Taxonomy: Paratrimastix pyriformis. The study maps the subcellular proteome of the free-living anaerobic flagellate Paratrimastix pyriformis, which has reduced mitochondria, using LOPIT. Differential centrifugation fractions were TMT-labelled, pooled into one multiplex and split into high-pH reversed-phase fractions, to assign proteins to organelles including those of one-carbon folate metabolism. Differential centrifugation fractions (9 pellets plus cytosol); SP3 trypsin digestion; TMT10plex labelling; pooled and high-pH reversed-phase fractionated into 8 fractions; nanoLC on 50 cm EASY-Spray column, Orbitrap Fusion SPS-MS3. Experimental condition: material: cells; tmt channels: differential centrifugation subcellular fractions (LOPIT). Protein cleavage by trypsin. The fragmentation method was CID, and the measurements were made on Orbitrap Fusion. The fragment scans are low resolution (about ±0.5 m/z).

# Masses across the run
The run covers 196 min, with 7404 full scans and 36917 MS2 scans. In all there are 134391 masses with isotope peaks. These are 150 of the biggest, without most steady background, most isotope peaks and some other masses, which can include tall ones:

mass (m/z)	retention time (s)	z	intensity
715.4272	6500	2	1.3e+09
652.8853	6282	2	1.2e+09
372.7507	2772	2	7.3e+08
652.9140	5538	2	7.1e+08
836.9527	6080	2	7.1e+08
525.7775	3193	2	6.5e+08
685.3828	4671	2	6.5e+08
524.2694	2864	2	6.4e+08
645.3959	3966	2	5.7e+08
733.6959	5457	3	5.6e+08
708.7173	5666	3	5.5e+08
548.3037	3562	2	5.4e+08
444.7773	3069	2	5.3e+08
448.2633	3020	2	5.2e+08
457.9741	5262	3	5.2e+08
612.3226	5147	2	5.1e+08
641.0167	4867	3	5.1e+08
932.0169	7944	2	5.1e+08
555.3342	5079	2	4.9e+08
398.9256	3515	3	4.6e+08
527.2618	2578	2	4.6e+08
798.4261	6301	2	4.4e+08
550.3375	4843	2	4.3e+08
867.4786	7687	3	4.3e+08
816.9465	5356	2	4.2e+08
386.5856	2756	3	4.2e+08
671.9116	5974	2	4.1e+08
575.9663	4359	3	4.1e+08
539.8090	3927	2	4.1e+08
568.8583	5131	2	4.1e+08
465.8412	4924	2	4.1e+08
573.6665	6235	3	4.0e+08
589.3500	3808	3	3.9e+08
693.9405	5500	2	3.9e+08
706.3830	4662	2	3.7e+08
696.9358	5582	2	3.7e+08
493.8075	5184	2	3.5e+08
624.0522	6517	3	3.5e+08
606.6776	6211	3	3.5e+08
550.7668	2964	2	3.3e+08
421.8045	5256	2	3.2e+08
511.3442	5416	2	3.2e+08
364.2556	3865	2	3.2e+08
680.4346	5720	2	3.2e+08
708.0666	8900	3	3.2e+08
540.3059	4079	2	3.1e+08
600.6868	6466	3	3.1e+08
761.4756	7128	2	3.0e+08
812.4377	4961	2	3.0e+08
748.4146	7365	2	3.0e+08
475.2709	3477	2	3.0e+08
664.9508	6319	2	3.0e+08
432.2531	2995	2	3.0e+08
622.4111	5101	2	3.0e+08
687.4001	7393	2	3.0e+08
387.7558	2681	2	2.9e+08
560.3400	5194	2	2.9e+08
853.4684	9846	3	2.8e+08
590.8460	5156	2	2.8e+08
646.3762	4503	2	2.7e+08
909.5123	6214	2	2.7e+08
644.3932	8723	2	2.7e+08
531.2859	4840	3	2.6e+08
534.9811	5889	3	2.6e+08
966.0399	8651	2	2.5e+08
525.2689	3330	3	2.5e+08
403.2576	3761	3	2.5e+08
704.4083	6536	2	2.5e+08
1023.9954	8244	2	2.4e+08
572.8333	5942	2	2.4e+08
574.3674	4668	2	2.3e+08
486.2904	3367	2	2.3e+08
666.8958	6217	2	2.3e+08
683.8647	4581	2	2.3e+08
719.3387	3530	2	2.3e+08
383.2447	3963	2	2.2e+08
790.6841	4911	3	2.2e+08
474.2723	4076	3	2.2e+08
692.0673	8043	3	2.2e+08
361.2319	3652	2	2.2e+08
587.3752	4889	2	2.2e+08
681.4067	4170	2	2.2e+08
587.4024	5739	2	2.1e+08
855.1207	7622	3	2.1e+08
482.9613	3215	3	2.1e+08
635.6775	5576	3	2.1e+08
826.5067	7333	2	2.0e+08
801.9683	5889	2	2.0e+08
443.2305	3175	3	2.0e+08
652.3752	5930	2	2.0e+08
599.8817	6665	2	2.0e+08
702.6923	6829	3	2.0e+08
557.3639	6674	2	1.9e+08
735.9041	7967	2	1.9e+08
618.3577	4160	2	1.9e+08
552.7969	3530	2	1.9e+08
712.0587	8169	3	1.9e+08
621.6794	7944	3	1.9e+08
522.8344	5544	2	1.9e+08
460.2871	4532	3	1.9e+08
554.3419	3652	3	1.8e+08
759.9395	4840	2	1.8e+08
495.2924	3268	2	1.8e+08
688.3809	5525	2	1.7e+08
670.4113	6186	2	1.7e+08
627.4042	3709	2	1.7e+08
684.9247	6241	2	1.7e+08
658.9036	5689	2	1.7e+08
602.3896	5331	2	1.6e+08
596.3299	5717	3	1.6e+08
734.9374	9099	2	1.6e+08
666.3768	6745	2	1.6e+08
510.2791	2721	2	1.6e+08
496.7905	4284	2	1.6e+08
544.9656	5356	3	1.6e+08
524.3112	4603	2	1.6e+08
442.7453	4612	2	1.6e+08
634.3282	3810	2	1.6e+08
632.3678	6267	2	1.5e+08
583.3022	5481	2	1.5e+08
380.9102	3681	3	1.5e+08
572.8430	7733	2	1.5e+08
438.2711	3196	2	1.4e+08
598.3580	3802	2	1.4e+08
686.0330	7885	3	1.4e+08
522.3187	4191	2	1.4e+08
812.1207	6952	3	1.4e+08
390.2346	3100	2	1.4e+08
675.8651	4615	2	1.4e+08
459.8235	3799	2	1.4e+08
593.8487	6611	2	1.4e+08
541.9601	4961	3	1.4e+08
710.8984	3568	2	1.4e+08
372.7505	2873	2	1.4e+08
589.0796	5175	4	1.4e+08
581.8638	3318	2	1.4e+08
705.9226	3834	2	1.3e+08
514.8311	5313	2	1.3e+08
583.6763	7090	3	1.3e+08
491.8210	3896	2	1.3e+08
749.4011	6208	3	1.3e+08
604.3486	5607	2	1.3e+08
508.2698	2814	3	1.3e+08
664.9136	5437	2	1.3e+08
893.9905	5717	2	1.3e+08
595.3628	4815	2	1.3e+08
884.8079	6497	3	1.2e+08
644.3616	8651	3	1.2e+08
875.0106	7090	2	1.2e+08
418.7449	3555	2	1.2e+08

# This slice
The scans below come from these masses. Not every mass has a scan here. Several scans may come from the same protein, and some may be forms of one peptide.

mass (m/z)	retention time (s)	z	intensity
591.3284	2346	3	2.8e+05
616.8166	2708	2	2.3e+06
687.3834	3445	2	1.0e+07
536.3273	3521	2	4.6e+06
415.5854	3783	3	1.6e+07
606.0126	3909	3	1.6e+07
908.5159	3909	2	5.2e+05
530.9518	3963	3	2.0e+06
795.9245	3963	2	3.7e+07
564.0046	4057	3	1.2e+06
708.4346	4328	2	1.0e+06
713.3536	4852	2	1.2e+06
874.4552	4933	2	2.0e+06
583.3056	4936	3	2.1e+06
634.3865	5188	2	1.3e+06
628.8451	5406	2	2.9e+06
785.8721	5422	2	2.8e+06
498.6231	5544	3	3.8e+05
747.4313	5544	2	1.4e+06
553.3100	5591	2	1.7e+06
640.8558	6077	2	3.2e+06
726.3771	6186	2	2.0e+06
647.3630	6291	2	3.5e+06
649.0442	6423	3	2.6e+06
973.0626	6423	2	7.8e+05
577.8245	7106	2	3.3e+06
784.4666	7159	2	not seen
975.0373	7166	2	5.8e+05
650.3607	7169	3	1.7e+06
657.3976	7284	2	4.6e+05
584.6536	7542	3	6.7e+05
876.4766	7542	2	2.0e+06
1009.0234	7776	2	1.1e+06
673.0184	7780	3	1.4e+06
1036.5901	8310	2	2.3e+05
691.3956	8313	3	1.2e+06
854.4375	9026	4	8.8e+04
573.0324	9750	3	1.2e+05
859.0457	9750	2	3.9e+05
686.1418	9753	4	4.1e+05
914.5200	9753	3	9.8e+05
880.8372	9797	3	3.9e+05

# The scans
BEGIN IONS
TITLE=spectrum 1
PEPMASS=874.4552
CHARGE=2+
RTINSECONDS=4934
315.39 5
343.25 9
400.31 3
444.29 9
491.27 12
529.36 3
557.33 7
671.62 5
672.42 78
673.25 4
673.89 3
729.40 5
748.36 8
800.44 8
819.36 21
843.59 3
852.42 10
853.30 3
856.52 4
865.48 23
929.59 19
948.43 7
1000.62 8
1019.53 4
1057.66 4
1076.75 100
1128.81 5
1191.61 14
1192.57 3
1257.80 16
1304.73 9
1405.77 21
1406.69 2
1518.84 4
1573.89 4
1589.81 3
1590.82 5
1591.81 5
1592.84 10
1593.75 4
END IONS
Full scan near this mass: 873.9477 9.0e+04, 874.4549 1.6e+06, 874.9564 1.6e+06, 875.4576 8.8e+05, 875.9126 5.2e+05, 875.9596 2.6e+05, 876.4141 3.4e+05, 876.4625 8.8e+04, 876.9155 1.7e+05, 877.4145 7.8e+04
Top candidate: [+229.1629]-LTLDGAEAGAESTQR, probability 99%
From: Coiled-coil domain-containing protein (DUF2037) (PAPYR_3287, A0ABQ8UQC3)
What each peak is:
- 315.39: a1
- 343.25: b1
- 444.29: b2
- 491.27: y4
- 529.36: a3
- 557.33: b3
- 672.42: b4
- 729.40: b5
- 748.36: y7
- 800.44: b6
- 819.36: y8
- 865.48: precursor-H2O++
- 929.59: b7
- 948.43: y9
- 1000.62: b8
- 1019.53: y10
- 1057.66: b9
- 1076.75: y11
- 1128.81: b10
- 1191.61: y12
- 1192.57: y12 isotope
- 1257.80: b11
- 1304.73: y13
- 1405.77: y14
- 1406.69: y14 isotope
- 1573.89: b14

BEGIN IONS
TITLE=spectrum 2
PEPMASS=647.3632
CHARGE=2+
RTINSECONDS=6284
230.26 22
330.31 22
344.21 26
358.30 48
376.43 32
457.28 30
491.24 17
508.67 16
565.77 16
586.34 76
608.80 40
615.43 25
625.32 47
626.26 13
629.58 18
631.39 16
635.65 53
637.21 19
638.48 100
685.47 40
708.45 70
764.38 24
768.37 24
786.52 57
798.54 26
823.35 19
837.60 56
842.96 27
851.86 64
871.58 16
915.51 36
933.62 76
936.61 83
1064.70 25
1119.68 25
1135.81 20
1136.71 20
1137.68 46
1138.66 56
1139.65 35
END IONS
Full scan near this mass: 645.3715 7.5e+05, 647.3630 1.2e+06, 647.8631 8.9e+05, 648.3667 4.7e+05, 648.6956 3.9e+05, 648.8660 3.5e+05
Top candidate: [+229.1629]-QVEVTFWR, probability 99%
From: Replication protein A subunit (PAPYR_1678, A0ABQ8UX76)
What each peak is:
- 330.31: a1
- 344.21: y2-NH3
- 358.30: b1
- 457.28: b2
- 491.24: y3-NH3
- 586.34: b3
- 638.48: precursor-H2O++
- 685.47: b4
- 708.45: y5
- 786.52: b5
- 837.60: y6
- 933.62: b6
- 936.61: y7
- 1119.68: b7

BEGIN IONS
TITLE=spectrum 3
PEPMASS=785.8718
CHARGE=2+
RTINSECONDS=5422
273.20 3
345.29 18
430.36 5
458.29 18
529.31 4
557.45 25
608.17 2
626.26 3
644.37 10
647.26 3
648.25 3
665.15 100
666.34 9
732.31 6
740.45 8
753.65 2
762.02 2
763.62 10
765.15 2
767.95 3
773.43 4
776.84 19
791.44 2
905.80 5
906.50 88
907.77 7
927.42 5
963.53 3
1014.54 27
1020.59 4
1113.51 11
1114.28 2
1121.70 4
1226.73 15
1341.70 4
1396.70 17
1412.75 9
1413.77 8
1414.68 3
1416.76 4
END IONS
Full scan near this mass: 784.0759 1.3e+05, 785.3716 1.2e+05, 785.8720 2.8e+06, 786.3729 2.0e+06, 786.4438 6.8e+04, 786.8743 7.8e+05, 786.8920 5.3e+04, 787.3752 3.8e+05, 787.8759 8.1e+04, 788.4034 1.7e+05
Top candidate: [+229.1629]-DLVSFDGGTC[+57.0215]DR, probability 99%
From: Hapless 2 (PAPYR_8205, A0ABQ8UEL8)
What each peak is:
- 273.20: y2-NH3
- 345.29: b1
- 430.36: a2
- 458.29: b2
- 529.31: a3
- 557.45: b3 or y10++
- 608.17: y5
- 644.37: b4
- 647.26: y6-H2O
- 648.25: y6-NH3
- 665.15: y6
- 666.34: y6 isotope
- 763.62: a5
- 773.43: b5-H2O
- 776.84: precursor-H2O++
- 791.44: b5
- 906.50: b6
- 927.42: y8
- 963.53: b7
- 1014.54: y9
- 1020.59: b8
- 1113.51: y10
- 1121.70: b9
- 1226.73: y11
- 1396.70: b11

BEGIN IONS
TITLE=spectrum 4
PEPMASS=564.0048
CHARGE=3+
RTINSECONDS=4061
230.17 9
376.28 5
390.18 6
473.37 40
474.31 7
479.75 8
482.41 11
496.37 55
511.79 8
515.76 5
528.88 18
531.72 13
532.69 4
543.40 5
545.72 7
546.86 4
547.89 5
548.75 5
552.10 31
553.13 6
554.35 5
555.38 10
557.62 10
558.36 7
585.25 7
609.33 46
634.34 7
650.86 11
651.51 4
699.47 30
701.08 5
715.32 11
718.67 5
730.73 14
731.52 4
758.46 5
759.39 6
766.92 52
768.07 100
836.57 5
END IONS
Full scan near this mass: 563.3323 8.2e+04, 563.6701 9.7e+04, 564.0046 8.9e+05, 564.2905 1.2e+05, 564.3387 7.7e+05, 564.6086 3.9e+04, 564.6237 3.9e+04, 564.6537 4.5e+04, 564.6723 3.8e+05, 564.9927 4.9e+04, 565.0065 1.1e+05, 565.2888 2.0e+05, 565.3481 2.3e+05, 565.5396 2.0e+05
Top candidate: [+229.1629]-C[+57.0215]MIK[+229.1629]PEPK[+229.1629], probability 95%
From: Replication protein A subunit (PAPYR_1678, A0ABQ8UX76)
What each peak is:
- 376.28: y1
- 390.18: b1
- 473.37: y2
- 474.31: y2 isotope
- 496.37: b4++
- 528.88: y5++
- 609.33: b6++
- 634.34: b3
- 650.86: y7++
- 699.47: y4

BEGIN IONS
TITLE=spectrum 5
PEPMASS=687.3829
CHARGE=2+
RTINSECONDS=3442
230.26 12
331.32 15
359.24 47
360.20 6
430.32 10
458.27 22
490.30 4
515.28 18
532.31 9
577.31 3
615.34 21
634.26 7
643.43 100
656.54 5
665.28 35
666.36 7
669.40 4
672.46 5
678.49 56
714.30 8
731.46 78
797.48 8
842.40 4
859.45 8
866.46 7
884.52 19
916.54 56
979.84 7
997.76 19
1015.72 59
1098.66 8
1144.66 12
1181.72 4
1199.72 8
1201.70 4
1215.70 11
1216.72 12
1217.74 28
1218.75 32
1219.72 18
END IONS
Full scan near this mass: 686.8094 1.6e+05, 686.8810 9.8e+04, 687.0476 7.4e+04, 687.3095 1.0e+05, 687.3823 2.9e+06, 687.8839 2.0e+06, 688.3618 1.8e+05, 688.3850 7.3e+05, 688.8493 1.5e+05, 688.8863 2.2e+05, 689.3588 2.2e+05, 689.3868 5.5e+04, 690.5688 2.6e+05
Top candidate: [+229.1629]-EVGQPGSITTR, probability 99%
From: Replication protein A subunit (PAPYR_1678, A0ABQ8UX76)
What each peak is:
- 331.32: a1
- 359.24: b1
- 430.32: a2
- 458.27: b2
- 490.30: y4
- 515.28: b3
- 577.31: y5
- 615.34: a4
- 634.26: y6
- 643.43: b4
- 678.49: precursor-H2O++
- 731.46: y7
- 797.48: b6
- 842.40: y8-NH3
- 859.45: y8
- 866.46: b7-H2O
- 884.52: b7
- 916.54: y9
- 1015.72: y10
- 1098.66: b9
- 1181.72: b10-H2O
- 1199.72: b10

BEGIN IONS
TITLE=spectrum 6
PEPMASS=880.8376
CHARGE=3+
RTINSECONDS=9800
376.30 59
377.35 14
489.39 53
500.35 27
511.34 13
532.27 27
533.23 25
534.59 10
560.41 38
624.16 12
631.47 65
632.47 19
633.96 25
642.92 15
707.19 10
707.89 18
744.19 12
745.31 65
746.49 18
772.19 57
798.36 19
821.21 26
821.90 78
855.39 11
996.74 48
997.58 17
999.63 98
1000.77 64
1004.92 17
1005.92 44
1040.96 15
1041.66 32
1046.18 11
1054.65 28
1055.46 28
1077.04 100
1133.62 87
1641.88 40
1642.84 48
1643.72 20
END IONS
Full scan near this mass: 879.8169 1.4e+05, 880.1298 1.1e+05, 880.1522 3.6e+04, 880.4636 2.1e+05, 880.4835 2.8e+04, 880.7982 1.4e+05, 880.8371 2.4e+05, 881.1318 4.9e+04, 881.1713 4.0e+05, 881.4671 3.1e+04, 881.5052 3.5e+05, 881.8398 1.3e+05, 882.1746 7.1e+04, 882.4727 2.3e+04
Top candidate: [+229.1629]-SLSLDPPMTLEEVPASIAALK[+229.1629], probability 90%
From: Cytosolic iron-sulfur protein assembly protein CIAO1 homolog (PAPYR_1294, A0ABQ8USK4)
What each peak is:
- 376.30: y1
- 377.35: y1 isotope
- 489.39: y2
- 500.35: y8++ or b3-NH3
- 560.41: y3
- 631.47: y4
- 632.47: y4 isotope
- 633.96: b10-H2O++
- 642.92: b10++
- 707.19: b11++
- 745.31: b5
- 746.49: b5 isotope
- 772.19: b12++
- 821.90: b13++
- 996.74: b17-H2O++
- 999.63: y8
- 1000.77: y8 isotope
- 1005.92: b17++ or y17++
- 1040.96: b18++
- 1077.04: b19++
- 1641.88: b13
- 1642.84: b13 isotope

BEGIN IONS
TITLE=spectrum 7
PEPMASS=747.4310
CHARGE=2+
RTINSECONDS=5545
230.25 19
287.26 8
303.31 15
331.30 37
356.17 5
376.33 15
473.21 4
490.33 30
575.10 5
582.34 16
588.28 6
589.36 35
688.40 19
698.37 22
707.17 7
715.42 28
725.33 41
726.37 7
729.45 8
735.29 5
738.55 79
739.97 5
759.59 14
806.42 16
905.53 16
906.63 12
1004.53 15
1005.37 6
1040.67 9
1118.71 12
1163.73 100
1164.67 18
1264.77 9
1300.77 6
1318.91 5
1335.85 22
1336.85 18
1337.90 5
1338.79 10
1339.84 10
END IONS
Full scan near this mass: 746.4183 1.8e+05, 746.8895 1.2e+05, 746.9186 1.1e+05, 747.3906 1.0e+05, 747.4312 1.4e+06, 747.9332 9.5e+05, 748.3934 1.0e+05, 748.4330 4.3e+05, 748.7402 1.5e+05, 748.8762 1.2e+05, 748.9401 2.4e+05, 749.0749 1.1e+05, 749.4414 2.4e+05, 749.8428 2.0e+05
Top candidate: [+229.1629]-TPC[+57.0215]FAVVNK[+229.1629], probability 99%
From: Hapless 2 (PAPYR_8205, A0ABQ8UEL8)
What each peak is:
- 303.31: a1
- 331.30: b1
- 376.33: y1
- 473.21: y2-NH3
- 490.33: y2
- 582.34: y8++
- 588.28: b3
- 589.36: y3
- 688.40: y4
- 735.29: b4
- 738.55: precursor-H2O++
- 759.59: y5
- 806.42: b5
- 905.53: b6
- 906.63: y6
- 1004.53: b7
- 1005.37: b7 isotope
- 1118.71: b8
- 1163.73: y8
- 1164.67: y8 isotope

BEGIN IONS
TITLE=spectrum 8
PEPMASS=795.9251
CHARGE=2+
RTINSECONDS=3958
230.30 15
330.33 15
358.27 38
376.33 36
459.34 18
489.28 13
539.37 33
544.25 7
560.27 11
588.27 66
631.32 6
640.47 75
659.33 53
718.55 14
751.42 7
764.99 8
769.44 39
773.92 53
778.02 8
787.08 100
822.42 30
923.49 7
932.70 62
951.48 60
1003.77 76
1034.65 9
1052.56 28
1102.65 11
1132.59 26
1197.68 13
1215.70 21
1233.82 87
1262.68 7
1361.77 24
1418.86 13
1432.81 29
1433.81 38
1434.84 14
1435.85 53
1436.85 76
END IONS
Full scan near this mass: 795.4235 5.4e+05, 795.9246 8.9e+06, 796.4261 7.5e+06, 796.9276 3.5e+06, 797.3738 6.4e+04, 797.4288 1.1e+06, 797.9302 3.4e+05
Top candidate: [+229.1629]-QTEAYETYK[+229.1629], probability 99%
From: Cytosolic iron-sulfur protein assembly protein CIAO1 homolog (PAPYR_1294, A0ABQ8USK4)
What each peak is:
- 330.33: a1
- 358.27: b1
- 376.33: y1
- 459.34: b2
- 539.37: y2
- 560.27: a3
- 588.27: b3
- 631.32: a4
- 640.47: y3
- 659.33: b4
- 751.42: y4-H2O
- 769.44: y4
- 787.08: precursor-H2O++
- 822.42: b5
- 923.49: a6
- 932.70: y5
- 951.48: b6
- 1003.77: y6
- 1034.65: b7-H2O
- 1052.56: b7
- 1132.59: y7
- 1197.68: b8-H2O
- 1215.70: b8 or y8-H2O
- 1233.82: y8

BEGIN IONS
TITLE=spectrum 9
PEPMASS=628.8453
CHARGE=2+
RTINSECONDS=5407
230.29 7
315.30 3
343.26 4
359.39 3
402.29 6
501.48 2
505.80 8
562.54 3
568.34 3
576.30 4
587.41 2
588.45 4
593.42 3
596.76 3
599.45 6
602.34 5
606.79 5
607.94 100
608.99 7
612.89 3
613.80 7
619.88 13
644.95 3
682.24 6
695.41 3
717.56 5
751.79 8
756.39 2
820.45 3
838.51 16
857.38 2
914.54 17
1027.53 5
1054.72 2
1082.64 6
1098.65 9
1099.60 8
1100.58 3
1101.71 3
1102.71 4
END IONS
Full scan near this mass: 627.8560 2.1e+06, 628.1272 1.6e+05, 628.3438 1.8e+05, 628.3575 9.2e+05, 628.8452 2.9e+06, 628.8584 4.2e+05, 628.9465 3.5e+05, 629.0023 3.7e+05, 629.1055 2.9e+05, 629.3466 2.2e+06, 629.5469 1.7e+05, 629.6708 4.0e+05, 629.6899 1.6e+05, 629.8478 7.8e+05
Top candidate: [+229.1629]-IGTSYSPFR, probability 99%
From: Hapless 2 (PAPYR_8205, A0ABQ8UEL8)
What each peak is:
- 315.30: a1
- 343.26: b1
- 402.29: y3-NH3
- 501.48: b3
- 588.45: b4
- 619.88: precursor-H2O++
- 756.39: y6
- 820.45: b6-H2O
- 838.51: b6
- 857.38: y7
- 914.54: y8
- 1054.72: a8
- 1082.64: b8

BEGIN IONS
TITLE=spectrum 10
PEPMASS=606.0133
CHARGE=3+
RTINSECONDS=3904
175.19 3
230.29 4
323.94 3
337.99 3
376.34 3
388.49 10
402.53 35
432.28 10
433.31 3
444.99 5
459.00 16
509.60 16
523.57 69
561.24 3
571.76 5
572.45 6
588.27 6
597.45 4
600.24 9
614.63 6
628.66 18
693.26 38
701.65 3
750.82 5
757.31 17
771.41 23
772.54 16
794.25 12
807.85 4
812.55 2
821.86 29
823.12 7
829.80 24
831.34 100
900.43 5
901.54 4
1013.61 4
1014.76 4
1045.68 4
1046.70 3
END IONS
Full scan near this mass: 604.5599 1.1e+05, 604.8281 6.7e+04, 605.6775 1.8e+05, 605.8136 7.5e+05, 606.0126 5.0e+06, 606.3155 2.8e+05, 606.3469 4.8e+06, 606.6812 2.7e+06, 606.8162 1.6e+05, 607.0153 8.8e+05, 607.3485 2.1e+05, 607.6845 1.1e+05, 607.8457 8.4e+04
Top candidate: [+229.1629]-SK[+229.1629]EIEPLEQER, probability 99%
From: Cytosolic iron-sulfur protein assembly protein CIAO1 homolog (PAPYR_1294, A0ABQ8USK4)
What each peak is:
- 175.19: y1
- 402.53: b3++
- 432.28: y3
- 433.31: y3 isotope
- 459.00: b4++
- 523.57: b5++
- 561.24: y4
- 600.24: precursor-H2O+++
- 628.66: b7++
- 693.26: b8++
- 757.31: b9++
- 771.41: y6
- 812.55: b10-H2O++
- 821.86: b10++
- 900.43: y7
- 1013.61: y8
- 1045.68: b5
- 1046.70: b5 isotope

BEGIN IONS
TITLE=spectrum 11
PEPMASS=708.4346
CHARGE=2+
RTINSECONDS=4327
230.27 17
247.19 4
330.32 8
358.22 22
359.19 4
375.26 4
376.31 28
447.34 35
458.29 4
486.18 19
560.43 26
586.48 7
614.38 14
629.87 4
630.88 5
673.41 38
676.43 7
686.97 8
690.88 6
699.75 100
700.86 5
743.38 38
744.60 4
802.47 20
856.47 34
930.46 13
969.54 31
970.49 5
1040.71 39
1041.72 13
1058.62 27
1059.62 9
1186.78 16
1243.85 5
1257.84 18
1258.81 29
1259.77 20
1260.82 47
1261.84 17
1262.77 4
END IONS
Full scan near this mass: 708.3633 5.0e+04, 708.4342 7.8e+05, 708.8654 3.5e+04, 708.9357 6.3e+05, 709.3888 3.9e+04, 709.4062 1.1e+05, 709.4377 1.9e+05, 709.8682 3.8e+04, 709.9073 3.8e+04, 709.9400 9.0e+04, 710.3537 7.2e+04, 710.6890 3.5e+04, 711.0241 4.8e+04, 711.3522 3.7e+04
Top candidate: [+229.1629]-QQQELLAK[+229.1629], probability 99%
From: Coiled-coil domain-containing protein (DUF2037) (PAPYR_3287, A0ABQ8UQC3)
What each peak is:
- 330.32: a1
- 358.22: b1
- 376.31: y1
- 447.34: y2
- 458.29: a2
- 486.18: b2
- 560.43: y3
- 586.48: a3
- 614.38: b3
- 673.41: y4
- 699.75: precursor-H2O++
- 743.38: b4
- 802.47: y5
- 856.47: b5
- 930.46: y6
- 969.54: b6
- 970.49: b6 isotope
- 1040.71: b7
- 1041.72: b7 isotope
- 1058.62: y7
- 1059.62: y7 isotope

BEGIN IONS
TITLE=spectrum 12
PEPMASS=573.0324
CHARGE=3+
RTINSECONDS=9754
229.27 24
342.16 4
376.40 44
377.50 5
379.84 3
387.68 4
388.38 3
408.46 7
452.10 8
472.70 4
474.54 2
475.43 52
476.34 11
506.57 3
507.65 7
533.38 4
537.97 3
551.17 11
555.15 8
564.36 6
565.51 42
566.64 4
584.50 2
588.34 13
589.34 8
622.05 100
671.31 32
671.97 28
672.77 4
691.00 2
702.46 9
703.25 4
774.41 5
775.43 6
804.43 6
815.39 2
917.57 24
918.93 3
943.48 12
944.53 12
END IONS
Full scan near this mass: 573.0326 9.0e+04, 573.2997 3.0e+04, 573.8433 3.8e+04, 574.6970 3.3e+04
Top candidate: [+229.1629]-LYPVIQWLVK[+229.1629], probability 99%
From: Coiled-coil domain-containing protein (DUF2037) (PAPYR_3287, A0ABQ8UQC3)
What each peak is:
- 376.40: y1
- 377.50: y1 isotope
- 387.68: y4++
- 408.46: b5++
- 452.10: y5++
- 475.43: y2
- 476.34: y2 isotope
- 565.51: b7++
- 588.34: y3
- 622.05: b8++
- 671.31: b9++
- 702.46: b4
- 774.41: y4
- 815.39: b5
- 943.48: b6

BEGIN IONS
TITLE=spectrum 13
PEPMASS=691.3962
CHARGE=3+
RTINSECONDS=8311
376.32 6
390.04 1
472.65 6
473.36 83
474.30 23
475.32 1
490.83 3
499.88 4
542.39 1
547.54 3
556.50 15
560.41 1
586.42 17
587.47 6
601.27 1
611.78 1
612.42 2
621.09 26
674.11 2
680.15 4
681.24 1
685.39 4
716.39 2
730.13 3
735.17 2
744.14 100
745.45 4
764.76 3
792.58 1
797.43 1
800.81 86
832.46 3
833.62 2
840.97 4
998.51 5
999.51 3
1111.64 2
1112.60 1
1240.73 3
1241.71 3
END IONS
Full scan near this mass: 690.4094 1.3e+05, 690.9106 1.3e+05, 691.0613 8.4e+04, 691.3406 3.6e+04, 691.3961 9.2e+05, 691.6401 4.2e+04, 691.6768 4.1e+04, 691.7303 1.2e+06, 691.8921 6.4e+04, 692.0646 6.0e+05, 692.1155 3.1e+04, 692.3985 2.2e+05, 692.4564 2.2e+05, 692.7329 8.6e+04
Top candidate: [+229.1629]-LEEDGPQIEFVLPK[+229.1629], probability 99%
From: Hapless 2 (PAPYR_8205, A0ABQ8UEL8)
What each peak is:
- 376.32: y1
- 473.36: y2
- 474.30: y2 isotope
- 490.83: b7-H2O++
- 499.88: b7++
- 547.54: b8-H2O++
- 556.50: b8++
- 586.42: y3
- 587.47: y3 isotope
- 621.09: b9++
- 744.14: b11++
- 745.45: a5
- 800.81: y12++ or b12++
- 832.46: y5
- 833.62: y5 isotope
- 998.51: b7
- 999.51: b7 isotope
- 1111.64: b8
- 1112.60: b8 isotope
- 1240.73: b9
- 1241.71: b9 isotope

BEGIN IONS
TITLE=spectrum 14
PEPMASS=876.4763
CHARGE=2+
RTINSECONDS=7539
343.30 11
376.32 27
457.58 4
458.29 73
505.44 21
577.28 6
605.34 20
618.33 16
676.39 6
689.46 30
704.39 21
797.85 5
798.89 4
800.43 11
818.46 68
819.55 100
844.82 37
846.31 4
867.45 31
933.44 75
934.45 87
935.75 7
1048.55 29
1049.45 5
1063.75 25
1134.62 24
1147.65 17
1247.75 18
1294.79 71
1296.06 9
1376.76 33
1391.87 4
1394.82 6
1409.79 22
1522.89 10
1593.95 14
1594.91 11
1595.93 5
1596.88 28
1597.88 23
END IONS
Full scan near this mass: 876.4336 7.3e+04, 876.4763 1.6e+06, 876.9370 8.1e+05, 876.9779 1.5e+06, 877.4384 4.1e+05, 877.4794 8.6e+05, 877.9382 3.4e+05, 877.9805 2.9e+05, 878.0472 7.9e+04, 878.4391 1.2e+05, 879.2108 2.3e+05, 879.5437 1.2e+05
Top candidate: [+229.1629]-LDFVDDEALEK[+229.1629], probability 99%
From: Cytosolic iron-sulfur protein assembly protein CIAO1 homolog (PAPYR_1294, A0ABQ8USK4)
What each peak is:
- 343.30: b1
- 376.32: y1
- 458.29: b2
- 505.44: y2
- 577.28: a3
- 605.34: b3
- 618.33: y3
- 676.39: a4
- 689.46: y4
- 704.39: b4
- 800.43: y5-H2O
- 818.46: y5
- 819.55: b5
- 867.45: precursor-H2O++
- 933.44: y6
- 934.45: b6
- 1048.55: y7
- 1049.45: y7 isotope
- 1063.75: b7
- 1134.62: b8
- 1147.65: y8
- 1247.75: b9
- 1294.79: y9
- 1376.76: b10
- 1391.87: y10-H2O
- 1409.79: y10

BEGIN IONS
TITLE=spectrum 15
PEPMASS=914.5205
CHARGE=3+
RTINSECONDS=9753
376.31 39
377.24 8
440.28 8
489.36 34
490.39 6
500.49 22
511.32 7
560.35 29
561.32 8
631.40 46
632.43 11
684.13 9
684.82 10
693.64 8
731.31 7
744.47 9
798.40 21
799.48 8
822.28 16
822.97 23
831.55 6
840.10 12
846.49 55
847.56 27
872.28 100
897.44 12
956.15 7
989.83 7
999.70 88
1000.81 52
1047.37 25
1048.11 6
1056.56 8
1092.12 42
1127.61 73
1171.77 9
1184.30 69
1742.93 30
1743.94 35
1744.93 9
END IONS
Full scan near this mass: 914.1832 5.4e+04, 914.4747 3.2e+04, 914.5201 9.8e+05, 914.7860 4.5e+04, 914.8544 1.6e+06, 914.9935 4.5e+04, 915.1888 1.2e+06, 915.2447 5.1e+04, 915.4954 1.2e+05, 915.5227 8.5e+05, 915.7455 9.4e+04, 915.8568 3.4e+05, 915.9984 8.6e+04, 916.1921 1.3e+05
Relative to scan 6, the neutral mass is about 101.05 Da heavier. Shared peaks include that scan's y1, y2, y3 and y4. Shifted by that mass, divided by the ion's charge: scan 6's b5 to 846.49 (b6 here), b10++ to 693.64 (b11++ here), b12++ to 822.28 (b13++ here), b13 to 1742.93 (b14 here), b13++ to 872.28 (b14++ here).
Top candidate: [+229.1629]-TSLSLDPPMTLEEVPASIAALK[+229.1629], probability 90%
From: Cytosolic iron-sulfur protein assembly protein CIAO1 homolog (PAPYR_1294, A0ABQ8USK4)
What each peak is:
- 376.31: y1
- 377.24: y1 isotope
- 489.36: y2
- 490.39: y2 isotope
- 500.49: y8++
- 560.35: y3
- 561.32: y3 isotope
- 631.40: y4
- 632.43: y4 isotope
- 684.82: b11-H2O++ or b11-NH3++
- 693.64: b11++
- 731.31: b5
- 744.47: y5
- 822.28: b13++
- 831.55: y6
- 846.49: b6
- 847.56: b6 isotope
- 872.28: b14++
- 956.15: b16++
- 999.70: y8 or b17++
- 1047.37: b18-H2O++
- 1171.77: b9
- 1742.93: b14
- 1743.94: b14 isotope

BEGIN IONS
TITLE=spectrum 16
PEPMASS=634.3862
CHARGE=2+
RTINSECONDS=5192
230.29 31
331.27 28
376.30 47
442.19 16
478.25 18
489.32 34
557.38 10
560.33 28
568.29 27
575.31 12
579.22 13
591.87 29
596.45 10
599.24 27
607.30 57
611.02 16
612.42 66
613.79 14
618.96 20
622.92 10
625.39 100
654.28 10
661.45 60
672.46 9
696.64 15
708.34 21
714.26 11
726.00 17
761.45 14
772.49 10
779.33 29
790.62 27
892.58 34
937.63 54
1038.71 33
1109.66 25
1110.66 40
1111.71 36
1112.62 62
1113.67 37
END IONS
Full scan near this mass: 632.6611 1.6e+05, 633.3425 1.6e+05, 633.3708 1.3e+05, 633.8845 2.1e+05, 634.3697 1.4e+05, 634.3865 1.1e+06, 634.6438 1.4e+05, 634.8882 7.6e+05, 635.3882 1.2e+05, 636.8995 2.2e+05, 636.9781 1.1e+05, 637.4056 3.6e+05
Top candidate: [+229.1629]-TFETALK[+229.1629], probability 99%
From: Coiled-coil domain-containing protein (DUF2037) (PAPYR_3287, A0ABQ8UQC3)
What each peak is:
- 331.27: b1
- 376.30: y1
- 478.25: b2
- 489.32: y2
- 560.33: y3
- 579.22: a3
- 607.30: b3
- 625.39: precursor-H2O++
- 661.45: y4
- 708.34: b4
- 761.45: b5-H2O
- 772.49: y5-H2O
- 779.33: b5
- 790.62: y5
- 892.58: b6
- 937.63: y6

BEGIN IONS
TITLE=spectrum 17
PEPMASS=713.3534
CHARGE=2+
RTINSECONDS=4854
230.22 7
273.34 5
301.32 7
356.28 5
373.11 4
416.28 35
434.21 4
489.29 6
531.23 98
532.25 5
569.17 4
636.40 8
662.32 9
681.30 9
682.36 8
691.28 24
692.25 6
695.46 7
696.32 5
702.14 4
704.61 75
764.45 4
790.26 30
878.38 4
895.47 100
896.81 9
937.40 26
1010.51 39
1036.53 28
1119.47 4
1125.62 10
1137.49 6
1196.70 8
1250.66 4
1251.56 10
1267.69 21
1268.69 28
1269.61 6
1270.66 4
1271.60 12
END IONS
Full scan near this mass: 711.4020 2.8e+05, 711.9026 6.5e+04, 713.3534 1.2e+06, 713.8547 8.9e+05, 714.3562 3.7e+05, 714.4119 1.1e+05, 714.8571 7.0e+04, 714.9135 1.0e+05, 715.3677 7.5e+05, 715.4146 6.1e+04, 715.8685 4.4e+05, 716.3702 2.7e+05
Top candidate: [+229.1629]-ADDMQFVTNR, probability 99%
From: Hapless 2 (PAPYR_8205, A0ABQ8UEL8)
What each peak is:
- 273.34: a1
- 301.32: b1
- 373.11: y3-NH3
- 416.28: b2
- 489.29: y4
- 531.23: b3
- 532.25: b3 isotope
- 636.40: y5
- 662.32: b4
- 704.61: precursor-H2O++
- 764.45: y6
- 790.26: b5
- 878.38: y7-NH3
- 895.47: y7
- 937.40: b6
- 1010.51: y8
- 1036.53: b7
- 1119.47: b8-H2O
- 1125.62: y9
- 1137.49: b8
- 1251.56: b9

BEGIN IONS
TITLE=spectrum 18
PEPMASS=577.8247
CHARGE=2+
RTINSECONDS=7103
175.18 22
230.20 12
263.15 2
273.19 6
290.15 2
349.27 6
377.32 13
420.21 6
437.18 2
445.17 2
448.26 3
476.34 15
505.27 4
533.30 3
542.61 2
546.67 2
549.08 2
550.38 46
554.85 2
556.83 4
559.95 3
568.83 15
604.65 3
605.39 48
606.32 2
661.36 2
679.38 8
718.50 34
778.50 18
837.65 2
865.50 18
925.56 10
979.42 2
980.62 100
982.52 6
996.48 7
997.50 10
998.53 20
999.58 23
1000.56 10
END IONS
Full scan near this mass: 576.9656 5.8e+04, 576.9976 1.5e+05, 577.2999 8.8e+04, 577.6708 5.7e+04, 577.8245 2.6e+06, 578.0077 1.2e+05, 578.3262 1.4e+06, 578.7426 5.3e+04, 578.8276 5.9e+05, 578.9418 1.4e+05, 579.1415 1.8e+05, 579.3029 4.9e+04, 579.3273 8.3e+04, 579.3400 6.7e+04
Top candidate: [+229.1629]-FVELFDR, probability 99%
From: Coiled-coil domain-containing protein (DUF2037) (PAPYR_3287, A0ABQ8UQC3)
What each peak is:
- 175.18: y1
- 273.19: y2-NH3
- 290.15: y2
- 349.27: a1
- 377.32: b1
- 420.21: y3-NH3
- 437.18: y3
- 448.26: a2
- 476.34: b2
- 533.30: y4-NH3
- 550.38: y4
- 568.83: precursor-H2O++
- 605.39: b3
- 606.32: b3 isotope
- 661.36: y5-H2O
- 679.38: y5
- 718.50: b4
- 778.50: y6
- 865.50: b5
- 980.62: b6

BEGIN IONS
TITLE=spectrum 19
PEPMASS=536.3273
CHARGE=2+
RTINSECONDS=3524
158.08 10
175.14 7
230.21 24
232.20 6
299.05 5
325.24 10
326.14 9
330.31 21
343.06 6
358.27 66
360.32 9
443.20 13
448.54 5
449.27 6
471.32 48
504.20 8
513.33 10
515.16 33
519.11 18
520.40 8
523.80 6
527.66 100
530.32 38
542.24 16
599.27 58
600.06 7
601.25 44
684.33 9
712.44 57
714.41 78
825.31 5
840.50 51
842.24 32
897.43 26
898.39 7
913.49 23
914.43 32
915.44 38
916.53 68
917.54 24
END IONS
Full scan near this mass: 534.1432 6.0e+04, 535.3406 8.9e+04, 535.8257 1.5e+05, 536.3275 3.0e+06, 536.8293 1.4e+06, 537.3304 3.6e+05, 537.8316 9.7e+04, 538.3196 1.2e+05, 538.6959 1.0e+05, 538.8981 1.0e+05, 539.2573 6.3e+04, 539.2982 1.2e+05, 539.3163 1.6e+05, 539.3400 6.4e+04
Top candidate: [+229.1629]-QLAGLQGR, probability 99%
From: Coiled-coil domain-containing protein (DUF2037) (PAPYR_3287, A0ABQ8UQC3)
What each peak is:
- 158.08: y1-NH3
- 175.14: y1
- 232.20: y2
- 330.31: a1
- 343.06: y3-NH3
- 358.27: b1
- 360.32: y3
- 443.20: a2
- 471.32: b2
- 513.33: y5-NH3
- 527.66: precursor-H2O++
- 530.32: y5
- 542.24: b3
- 599.27: b4
- 601.25: y6
- 712.44: b5
- 714.41: y7
- 840.50: b6
- 897.43: b7
- 898.39: b7 isotope

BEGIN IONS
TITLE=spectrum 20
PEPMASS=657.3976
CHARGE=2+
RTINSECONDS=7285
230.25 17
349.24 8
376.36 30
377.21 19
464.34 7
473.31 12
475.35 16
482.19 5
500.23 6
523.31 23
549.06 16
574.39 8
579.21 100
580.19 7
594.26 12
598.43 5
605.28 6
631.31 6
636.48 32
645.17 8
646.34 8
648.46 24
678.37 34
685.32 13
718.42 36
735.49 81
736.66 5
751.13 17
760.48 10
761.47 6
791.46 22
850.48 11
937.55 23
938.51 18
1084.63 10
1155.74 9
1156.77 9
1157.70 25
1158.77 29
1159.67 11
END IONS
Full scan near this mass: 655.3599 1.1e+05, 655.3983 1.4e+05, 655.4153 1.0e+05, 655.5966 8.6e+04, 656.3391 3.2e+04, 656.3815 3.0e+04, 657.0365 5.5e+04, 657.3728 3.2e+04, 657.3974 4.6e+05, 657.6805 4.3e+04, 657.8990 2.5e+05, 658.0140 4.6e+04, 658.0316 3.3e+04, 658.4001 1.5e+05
Top candidate: [+229.1629]-FSDVLFK[+229.1629], probability 99%
From: Replication protein A subunit (PAPYR_1678, A0ABQ8UX76)
What each peak is:
- 349.24: a1
- 376.36: y1
- 377.21: b1
- 464.34: b2
- 523.31: y2
- 579.21: b3
- 580.19: b3 isotope
- 636.48: y3
- 648.46: precursor-H2O++
- 678.37: b4
- 718.42: y4-NH3
- 735.49: y4
- 736.66: y4 isotope
- 791.46: b5
- 850.48: y5
- 937.55: y6

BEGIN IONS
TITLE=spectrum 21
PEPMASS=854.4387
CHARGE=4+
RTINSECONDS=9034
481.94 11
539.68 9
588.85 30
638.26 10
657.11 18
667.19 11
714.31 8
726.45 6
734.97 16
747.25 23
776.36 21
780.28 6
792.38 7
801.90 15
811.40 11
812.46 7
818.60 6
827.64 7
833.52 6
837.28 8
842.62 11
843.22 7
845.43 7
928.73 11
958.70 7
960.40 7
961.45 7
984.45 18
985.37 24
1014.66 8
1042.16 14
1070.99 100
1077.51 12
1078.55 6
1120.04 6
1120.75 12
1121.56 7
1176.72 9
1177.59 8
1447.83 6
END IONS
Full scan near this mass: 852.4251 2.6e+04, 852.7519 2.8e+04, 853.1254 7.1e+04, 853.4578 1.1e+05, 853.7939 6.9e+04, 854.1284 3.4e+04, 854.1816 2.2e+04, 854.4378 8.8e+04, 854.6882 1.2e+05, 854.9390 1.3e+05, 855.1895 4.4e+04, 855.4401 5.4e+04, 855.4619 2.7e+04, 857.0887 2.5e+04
Top candidate: [+229.1629]-TC[+57.0215]WVWDVVGDPEC[+57.0215]ISILQGHTQDIK[+229.1629], probability 90%
From: Cytosolic iron-sulfur protein assembly protein CIAO1 homolog (PAPYR_1294, A0ABQ8USK4)
What each peak is:
- 481.94: b5++
- 588.85: b7++
- 657.11: y15+++
- 714.31: y17+++ or y4-H2O
- 734.97: y11++
- 747.25: y18+++
- 776.36: b4
- 780.28: y19+++
- 818.60: y20+++
- 833.52: y5
- 837.28: b12++
- 984.45: y15++
- 1042.16: y16++
- 1070.99: y17++
- 1077.51: b6
- 1078.55: b6 isotope
- 1120.04: y18++
- 1176.72: b7
- 1447.83: b10

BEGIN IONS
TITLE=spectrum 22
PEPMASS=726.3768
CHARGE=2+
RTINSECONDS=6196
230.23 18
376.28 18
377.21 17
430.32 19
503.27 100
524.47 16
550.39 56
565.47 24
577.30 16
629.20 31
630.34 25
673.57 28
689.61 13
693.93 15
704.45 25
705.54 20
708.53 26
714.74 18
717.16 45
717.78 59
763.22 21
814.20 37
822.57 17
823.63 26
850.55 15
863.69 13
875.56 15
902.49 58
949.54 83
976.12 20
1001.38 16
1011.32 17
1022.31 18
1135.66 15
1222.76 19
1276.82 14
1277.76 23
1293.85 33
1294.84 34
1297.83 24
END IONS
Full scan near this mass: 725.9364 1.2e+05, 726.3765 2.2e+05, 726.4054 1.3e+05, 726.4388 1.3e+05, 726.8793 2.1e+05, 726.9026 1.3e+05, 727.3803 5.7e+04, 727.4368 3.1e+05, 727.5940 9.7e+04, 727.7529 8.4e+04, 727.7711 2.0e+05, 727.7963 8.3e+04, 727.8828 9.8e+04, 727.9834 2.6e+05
Top candidate: [+229.1629]-SLFWADAQER, probability 99%
From: Hapless 2 (PAPYR_8205, A0ABQ8UEL8)
What each peak is:
- 430.32: b2
- 503.27: y4
- 577.30: b3
- 717.78: precursor-H2O++
- 875.56: y7
- 949.54: b6
- 1135.66: y9
- 1277.76: b9

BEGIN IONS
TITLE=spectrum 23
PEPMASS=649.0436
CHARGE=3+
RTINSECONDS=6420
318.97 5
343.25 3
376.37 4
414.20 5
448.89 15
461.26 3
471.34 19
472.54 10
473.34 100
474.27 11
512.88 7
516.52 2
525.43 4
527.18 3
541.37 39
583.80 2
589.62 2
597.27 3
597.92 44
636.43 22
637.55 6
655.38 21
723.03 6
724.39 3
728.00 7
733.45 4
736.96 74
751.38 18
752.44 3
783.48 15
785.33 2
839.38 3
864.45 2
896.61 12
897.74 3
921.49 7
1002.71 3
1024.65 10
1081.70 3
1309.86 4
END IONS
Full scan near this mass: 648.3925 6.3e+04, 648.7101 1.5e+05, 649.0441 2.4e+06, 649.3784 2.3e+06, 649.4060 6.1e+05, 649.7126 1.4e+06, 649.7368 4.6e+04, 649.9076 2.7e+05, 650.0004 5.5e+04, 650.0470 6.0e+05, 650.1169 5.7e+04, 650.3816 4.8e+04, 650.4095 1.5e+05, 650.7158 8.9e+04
Top candidate: [+229.1629]-IQPSQIQGLDYPK[+229.1629], probability 99%
From: Coiled-coil domain-containing protein (DUF2037) (PAPYR_3287, A0ABQ8UQC3)
What each peak is:
- 318.97: y3++
- 343.25: b1
- 448.89: b6++
- 461.26: y6++
- 471.34: b2
- 473.34: y2
- 474.27: y2 isotope
- 512.88: b7++
- 525.43: y7++
- 541.37: b8++
- 597.92: b9++
- 636.43: y3
- 637.55: y3 isotope
- 655.38: b4
- 728.00: b11-H2O++
- 733.45: y4-H2O
- 736.96: b11++
- 751.38: y4
- 752.44: y4 isotope
- 783.48: b5
- 864.45: y5
- 896.61: b6
- 897.74: b6 isotope
- 921.49: y6
- 1024.65: b7
- 1081.70: b8
- 1309.86: b10

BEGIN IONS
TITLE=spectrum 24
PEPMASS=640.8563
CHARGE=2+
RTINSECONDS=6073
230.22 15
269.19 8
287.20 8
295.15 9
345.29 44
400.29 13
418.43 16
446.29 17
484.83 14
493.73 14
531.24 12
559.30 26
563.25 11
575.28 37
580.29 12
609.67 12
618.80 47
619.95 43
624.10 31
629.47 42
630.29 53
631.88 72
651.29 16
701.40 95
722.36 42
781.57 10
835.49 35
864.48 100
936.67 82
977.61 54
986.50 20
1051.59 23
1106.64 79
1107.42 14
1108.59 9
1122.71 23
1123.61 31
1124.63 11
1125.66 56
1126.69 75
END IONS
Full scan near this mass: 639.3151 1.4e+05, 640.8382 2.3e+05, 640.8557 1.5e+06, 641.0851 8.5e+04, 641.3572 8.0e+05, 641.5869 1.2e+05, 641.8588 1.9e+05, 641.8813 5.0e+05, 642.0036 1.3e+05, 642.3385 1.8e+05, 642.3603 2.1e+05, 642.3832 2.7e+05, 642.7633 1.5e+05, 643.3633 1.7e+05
Top candidate: [+229.1629]-DTLAAYLER, probability 99%
From: Cytosolic iron-sulfur protein assembly protein CIAO1 homolog (PAPYR_1294, A0ABQ8USK4)
What each peak is:
- 287.20: y2-NH3
- 345.29: b1
- 400.29: y3-NH3
- 418.43: y7++
- 446.29: b2
- 531.24: a3
- 559.30: b3
- 563.25: y4-NH3
- 580.29: y4
- 630.29: b4
- 631.88: precursor-H2O++
- 651.29: y5
- 701.40: b5
- 722.36: y6
- 835.49: y7
- 864.48: b6
- 936.67: y8
- 977.61: b7
- 1106.64: b8

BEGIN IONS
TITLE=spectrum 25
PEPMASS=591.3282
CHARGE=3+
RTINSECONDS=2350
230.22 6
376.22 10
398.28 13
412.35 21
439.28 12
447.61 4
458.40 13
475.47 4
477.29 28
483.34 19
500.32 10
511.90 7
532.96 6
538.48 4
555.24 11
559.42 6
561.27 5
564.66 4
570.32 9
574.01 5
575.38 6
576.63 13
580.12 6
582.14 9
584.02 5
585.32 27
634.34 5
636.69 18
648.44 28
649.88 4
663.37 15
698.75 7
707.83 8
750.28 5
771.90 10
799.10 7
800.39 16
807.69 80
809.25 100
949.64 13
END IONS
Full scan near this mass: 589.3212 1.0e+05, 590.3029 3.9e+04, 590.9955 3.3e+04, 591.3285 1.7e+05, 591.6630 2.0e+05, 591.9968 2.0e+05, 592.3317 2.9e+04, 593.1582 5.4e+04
Top candidate: [+229.1629]-NRPPEAAGSGETK[+229.1629], probability 99%
From: Replication protein A subunit (PAPYR_1678, A0ABQ8UX76)
What each peak is:
- 376.22: y1
- 412.35: b5++
- 475.47: y8++
- 477.29: y2
- 483.34: b7++ or b2-NH3
- 500.32: b2
- 511.90: b8++
- 555.24: b9++
- 584.02: b10++
- 585.32: precursor-H2O+++
- 636.69: y11++
- 648.44: b11++
- 663.37: y4
- 698.75: b12++
- 750.28: y5
- 949.64: y8

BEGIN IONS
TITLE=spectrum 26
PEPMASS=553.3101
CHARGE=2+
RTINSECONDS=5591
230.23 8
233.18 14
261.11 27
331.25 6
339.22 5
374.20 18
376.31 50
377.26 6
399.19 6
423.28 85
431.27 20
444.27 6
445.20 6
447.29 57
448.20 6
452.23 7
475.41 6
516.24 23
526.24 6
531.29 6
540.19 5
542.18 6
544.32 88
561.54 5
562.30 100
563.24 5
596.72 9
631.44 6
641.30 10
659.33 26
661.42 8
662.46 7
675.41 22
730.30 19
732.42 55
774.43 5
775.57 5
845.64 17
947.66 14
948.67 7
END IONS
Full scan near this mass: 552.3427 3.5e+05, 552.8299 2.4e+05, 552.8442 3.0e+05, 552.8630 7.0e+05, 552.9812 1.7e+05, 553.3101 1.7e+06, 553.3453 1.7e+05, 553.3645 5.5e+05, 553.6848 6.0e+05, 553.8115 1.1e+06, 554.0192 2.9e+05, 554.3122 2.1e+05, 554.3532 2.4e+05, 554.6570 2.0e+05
Top candidate: [+42.0106]-M[+15.9949]ADVALAK[+229.1629], probability 50%; alternatively another sequence or form, probability 50%
From: Fanconi anemia group I protein (PAPYR_8431, A0ABQ8UAQ9), if the peptide is right
What each peak is:
- 233.18: a2
- 261.11: b2
- 376.31: y1
- 377.26: y1 isotope
- 423.28: y6++
- 447.29: y2
- 448.20: y2 isotope
- 544.32: precursor-H2O++
- 631.44: y4
- 641.30: b6-H2O
- 659.33: b6
- 730.30: b7
- 845.64: y6

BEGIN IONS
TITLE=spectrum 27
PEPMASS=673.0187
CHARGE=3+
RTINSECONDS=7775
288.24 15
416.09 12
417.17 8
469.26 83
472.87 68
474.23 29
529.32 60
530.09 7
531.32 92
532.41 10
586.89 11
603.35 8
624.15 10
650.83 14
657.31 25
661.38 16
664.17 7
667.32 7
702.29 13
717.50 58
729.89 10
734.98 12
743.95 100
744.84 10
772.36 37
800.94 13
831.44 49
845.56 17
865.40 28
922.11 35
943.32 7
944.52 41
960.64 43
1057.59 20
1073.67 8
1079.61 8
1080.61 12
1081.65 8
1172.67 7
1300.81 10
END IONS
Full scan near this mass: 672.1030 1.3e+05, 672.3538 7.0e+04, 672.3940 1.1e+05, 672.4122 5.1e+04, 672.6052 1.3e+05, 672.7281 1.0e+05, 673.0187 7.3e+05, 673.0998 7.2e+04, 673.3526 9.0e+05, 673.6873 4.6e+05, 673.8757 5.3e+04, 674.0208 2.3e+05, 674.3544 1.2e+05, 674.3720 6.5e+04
Top candidate: [+229.1629]-VC[+57.0215]NVELLDQWGGEIR, probability 99%
From: Replication protein A subunit (PAPYR_1678, A0ABQ8UX76)
What each peak is:
- 288.24: y2
- 472.87: b6++
- 474.23: y4
- 529.32: b7++
- 531.32: y5
- 532.41: y5 isotope
- 586.89: b8++
- 603.35: b3
- 650.83: b9++
- 667.32: precursor-H2O+++
- 702.29: b4
- 717.50: y6
- 734.98: b10-H2O++
- 743.95: b10++
- 772.36: b11++
- 800.94: b12++
- 831.44: b5
- 865.40: b13++
- 922.11: b14++
- 943.32: y8-NH3
- 944.52: b6
- 960.64: y8
- 1057.59: b7
- 1073.67: y9
- 1172.67: b8
- 1300.81: b9

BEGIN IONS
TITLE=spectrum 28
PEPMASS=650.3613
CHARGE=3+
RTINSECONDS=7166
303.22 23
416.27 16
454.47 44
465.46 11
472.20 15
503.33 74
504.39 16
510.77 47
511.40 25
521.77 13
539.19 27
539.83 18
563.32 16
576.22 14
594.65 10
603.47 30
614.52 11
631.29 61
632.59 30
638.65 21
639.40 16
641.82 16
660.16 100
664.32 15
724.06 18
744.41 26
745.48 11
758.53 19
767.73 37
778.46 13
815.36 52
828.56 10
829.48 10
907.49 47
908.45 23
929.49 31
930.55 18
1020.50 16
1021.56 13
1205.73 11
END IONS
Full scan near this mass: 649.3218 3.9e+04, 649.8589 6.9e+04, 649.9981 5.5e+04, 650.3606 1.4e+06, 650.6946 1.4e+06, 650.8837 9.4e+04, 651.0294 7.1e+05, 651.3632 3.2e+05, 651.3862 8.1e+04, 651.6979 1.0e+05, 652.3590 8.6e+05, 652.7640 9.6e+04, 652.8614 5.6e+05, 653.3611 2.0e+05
Top candidate: [+229.1629]-GYLTNELGQLQSLQR, probability 99%
From: Coiled-coil domain-containing protein (DUF2037) (PAPYR_3287, A0ABQ8UQC3)
What each peak is:
- 303.22: y2
- 416.27: y3
- 454.47: b6++
- 465.46: y8++
- 503.33: y4
- 504.39: y4 isotope
- 510.77: b7++
- 521.77: y9++
- 539.19: b8++
- 563.32: b3
- 603.47: b9++
- 631.29: y5
- 660.16: b10++
- 664.32: b4
- 724.06: b11++
- 744.41: y6
- 745.48: y6 isotope
- 758.53: b12-H2O++
- 767.73: b12++
- 778.46: b5
- 907.49: b6
- 908.45: b6 isotope
- 929.49: y8
- 930.55: y8 isotope
- 1020.50: b7
- 1021.56: b7 isotope
- 1205.73: b9

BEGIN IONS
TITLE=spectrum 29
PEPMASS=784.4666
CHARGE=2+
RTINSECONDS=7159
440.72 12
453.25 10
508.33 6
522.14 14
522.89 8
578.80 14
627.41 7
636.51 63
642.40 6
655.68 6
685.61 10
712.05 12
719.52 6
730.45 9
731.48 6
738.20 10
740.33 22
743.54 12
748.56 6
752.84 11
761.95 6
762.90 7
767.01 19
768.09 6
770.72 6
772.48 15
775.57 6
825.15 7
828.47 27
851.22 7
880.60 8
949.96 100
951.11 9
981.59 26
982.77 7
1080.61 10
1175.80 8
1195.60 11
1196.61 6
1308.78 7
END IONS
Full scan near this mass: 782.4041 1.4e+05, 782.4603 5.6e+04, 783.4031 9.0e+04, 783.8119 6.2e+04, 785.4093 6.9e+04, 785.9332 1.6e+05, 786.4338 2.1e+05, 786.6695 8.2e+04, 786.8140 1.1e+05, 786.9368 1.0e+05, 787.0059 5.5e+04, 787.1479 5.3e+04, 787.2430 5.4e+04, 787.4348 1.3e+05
Top candidate: [+229.1629]-YSFLPNLQK[+229.1629], probability 90%
From: Replication protein A subunit (PAPYR_1678, A0ABQ8UX76)
What each peak is:
- 627.41: b3
- 740.33: b4
- 775.57: precursor-H2O++
- 828.47: y5
- 1175.80: y8

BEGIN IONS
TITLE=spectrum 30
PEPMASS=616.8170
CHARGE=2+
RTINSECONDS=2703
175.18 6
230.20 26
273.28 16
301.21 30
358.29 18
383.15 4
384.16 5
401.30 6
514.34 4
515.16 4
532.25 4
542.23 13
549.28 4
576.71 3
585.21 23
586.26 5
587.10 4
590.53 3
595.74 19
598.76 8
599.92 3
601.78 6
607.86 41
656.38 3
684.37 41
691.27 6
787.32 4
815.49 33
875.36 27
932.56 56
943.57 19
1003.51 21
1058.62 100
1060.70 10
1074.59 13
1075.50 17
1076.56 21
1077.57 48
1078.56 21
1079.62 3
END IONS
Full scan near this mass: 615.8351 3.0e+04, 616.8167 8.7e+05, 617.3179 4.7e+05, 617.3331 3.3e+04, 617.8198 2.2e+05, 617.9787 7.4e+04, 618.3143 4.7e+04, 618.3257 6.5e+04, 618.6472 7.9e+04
Top candidate: [+229.1629]-AGPSAAMQDR, probability 99%
From: Coiled-coil domain-containing protein (DUF2037) (PAPYR_3287, A0ABQ8UQC3)
What each peak is:
- 175.18: y1
- 273.28: a1
- 301.21: b1
- 358.29: b2
- 401.30: y3-NH3
- 514.34: a4
- 532.25: y4-NH3
- 542.23: b4
- 549.28: y4
- 607.86: precursor-H2O++
- 656.38: a6
- 684.37: b6
- 691.27: y6
- 815.49: b7
- 875.36: y8
- 932.56: y9
- 943.57: b8
- 1058.62: b9

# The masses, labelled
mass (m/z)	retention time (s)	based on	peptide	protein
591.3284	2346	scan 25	[+229.1629]-NRPPEAAGSGETK[+229.1629]	Replication protein A subunit (A0ABQ8UX76)
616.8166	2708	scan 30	[+229.1629]-AGPSAAMQDR	Coiled-coil domain-containing protein (DUF2037) (A0ABQ8UQC3)
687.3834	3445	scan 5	[+229.1629]-EVGQPGSITTR	Replication protein A subunit (A0ABQ8UX76)
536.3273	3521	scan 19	[+229.1629]-QLAGLQGR	Coiled-coil domain-containing protein (DUF2037) (A0ABQ8UQC3)
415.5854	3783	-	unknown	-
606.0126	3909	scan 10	[+229.1629]-SK[+229.1629]EIEPLEQER	Cytosolic iron-sulfur protein assembly protein CIAO1 homolog (A0ABQ8USK4)
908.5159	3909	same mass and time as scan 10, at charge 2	[+229.1629]-SK[+229.1629]EIEPLEQER	Cytosolic iron-sulfur protein assembly protein CIAO1 homolog (A0ABQ8USK4)
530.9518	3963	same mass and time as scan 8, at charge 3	[+229.1629]-QTEAYETYK[+229.1629]	Cytosolic iron-sulfur protein assembly protein CIAO1 homolog (A0ABQ8USK4)
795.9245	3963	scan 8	[+229.1629]-QTEAYETYK[+229.1629]	Cytosolic iron-sulfur protein assembly protein CIAO1 homolog (A0ABQ8USK4)
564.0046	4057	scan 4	[+229.1629]-C[+57.0215]MIK[+229.1629]PEPK[+229.1629]	Replication protein A subunit (A0ABQ8UX76)
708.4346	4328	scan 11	[+229.1629]-QQQELLAK[+229.1629]	Coiled-coil domain-containing protein (DUF2037) (A0ABQ8UQC3)
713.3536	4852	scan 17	[+229.1629]-ADDMQFVTNR	Hapless 2 (A0ABQ8UEL8)
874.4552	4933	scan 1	[+229.1629]-LTLDGAEAGAESTQR	Coiled-coil domain-containing protein (DUF2037) (A0ABQ8UQC3)
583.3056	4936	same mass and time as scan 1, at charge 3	[+229.1629]-LTLDGAEAGAESTQR	Coiled-coil domain-containing protein (DUF2037) (A0ABQ8UQC3)
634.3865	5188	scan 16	[+229.1629]-TFETALK[+229.1629]	Coiled-coil domain-containing protein (DUF2037) (A0ABQ8UQC3)
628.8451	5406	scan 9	[+229.1629]-IGTSYSPFR	Hapless 2 (A0ABQ8UEL8)
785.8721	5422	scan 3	[+229.1629]-DLVSFDGGTC[+57.0215]DR	Hapless 2 (A0ABQ8UEL8)
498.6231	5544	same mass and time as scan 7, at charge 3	[+229.1629]-TPC[+57.0215]FAVVNK[+229.1629]	Hapless 2 (A0ABQ8UEL8)
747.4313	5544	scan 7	[+229.1629]-TPC[+57.0215]FAVVNK[+229.1629]	Hapless 2 (A0ABQ8UEL8)
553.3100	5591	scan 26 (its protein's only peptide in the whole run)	[+42.0106]-M[+15.9949]ADVALAK[+229.1629] (uncertain)	Fanconi anemia group I protein (A0ABQ8UAQ9), if the peptide is right (rests on one peptide)
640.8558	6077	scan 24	[+229.1629]-DTLAAYLER	Cytosolic iron-sulfur protein assembly protein CIAO1 homolog (A0ABQ8USK4)
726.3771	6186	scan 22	[+229.1629]-SLFWADAQER	Hapless 2 (A0ABQ8UEL8)
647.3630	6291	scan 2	[+229.1629]-QVEVTFWR	Replication protein A subunit (A0ABQ8UX76)
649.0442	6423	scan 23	[+229.1629]-IQPSQIQGLDYPK[+229.1629]	Coiled-coil domain-containing protein (DUF2037) (A0ABQ8UQC3)
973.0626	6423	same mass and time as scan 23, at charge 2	[+229.1629]-IQPSQIQGLDYPK[+229.1629]	Coiled-coil domain-containing protein (DUF2037) (A0ABQ8UQC3)
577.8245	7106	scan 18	[+229.1629]-FVELFDR	Coiled-coil domain-containing protein (DUF2037) (A0ABQ8UQC3)
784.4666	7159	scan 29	[+229.1629]-YSFLPNLQK[+229.1629]	Replication protein A subunit (A0ABQ8UX76)
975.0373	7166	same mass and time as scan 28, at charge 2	[+229.1629]-GYLTNELGQLQSLQR	Coiled-coil domain-containing protein (DUF2037) (A0ABQ8UQC3)
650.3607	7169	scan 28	[+229.1629]-GYLTNELGQLQSLQR	Coiled-coil domain-containing protein (DUF2037) (A0ABQ8UQC3)
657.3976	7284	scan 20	[+229.1629]-FSDVLFK[+229.1629]	Replication protein A subunit (A0ABQ8UX76)
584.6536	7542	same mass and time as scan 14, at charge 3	[+229.1629]-LDFVDDEALEK[+229.1629]	Cytosolic iron-sulfur protein assembly protein CIAO1 homolog (A0ABQ8USK4)
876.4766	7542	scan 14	[+229.1629]-LDFVDDEALEK[+229.1629]	Cytosolic iron-sulfur protein assembly protein CIAO1 homolog (A0ABQ8USK4)
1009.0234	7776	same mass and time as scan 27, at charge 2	[+229.1629]-VC[+57.0215]NVELLDQWGGEIR	Replication protein A subunit (A0ABQ8UX76)
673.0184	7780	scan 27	[+229.1629]-VC[+57.0215]NVELLDQWGGEIR	Replication protein A subunit (A0ABQ8UX76)
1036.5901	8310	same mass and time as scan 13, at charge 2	[+229.1629]-LEEDGPQIEFVLPK[+229.1629]	Hapless 2 (A0ABQ8UEL8)
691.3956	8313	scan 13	[+229.1629]-LEEDGPQIEFVLPK[+229.1629]	Hapless 2 (A0ABQ8UEL8)
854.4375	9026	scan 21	[+229.1629]-TC[+57.0215]WVWDVVGDPEC[+57.0215]ISILQGHTQDIK[+229.1629]	Cytosolic iron-sulfur protein assembly protein CIAO1 homolog (A0ABQ8USK4)
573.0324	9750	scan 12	[+229.1629]-LYPVIQWLVK[+229.1629]	Coiled-coil domain-containing protein (DUF2037) (A0ABQ8UQC3)
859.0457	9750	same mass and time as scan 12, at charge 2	[+229.1629]-LYPVIQWLVK[+229.1629]	Coiled-coil domain-containing protein (DUF2037) (A0ABQ8UQC3)
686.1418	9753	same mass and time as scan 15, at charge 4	[+229.1629]-TSLSLDPPMTLEEVPASIAALK[+229.1629]	Cytosolic iron-sulfur protein assembly protein CIAO1 homolog (A0ABQ8USK4)
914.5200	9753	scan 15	[+229.1629]-TSLSLDPPMTLEEVPASIAALK[+229.1629]	Cytosolic iron-sulfur protein assembly protein CIAO1 homolog (A0ABQ8USK4)
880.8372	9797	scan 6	[+229.1629]-SLSLDPPMTLEEVPASIAALK[+229.1629]	Cytosolic iron-sulfur protein assembly protein CIAO1 homolog (A0ABQ8USK4)

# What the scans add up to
- Scans 1, 11, 12, 16, 18, 19, 23, 28 and 30: 9 peptides of Coiled-coil domain-containing protein (DUF2037) (PAPYR_3287, A0ABQ8UQC3). These scans cover residues 131-153, 237-261, 355-370, 523-529 and 578-599 of its 768 residues.
- Scans 2, 4, 5, 20, 25, 27 and 29: 7 peptides of Replication protein A subunit (PAPYR_1678, A0ABQ8UX76). These scans cover residues 1457-1469, 1489-1496, 1512-1526, 1592-1600, 1618-1628, 1648-1655 and 1857-1863 of its 1922 residues.
- Scans 3, 7, 9, 13, 17 and 22: 6 peptides of Hapless 2 (PAPYR_8205, A0ABQ8UEL8). These scans cover residues 97-106, 278-298, 372-381, 591-604 and 645-653 of its 653 residues.
- Scans 6, 8, 10, 14, 15, 21 and 24: 7 peptides of Cytosolic iron-sulfur protein assembly protein CIAO1 homolog (PAPYR_1294, A0ABQ8USK4). These scans cover residues 49-73, 487-497, 518-528, 655-663, 720-728 and 809-830 of its 948 residues.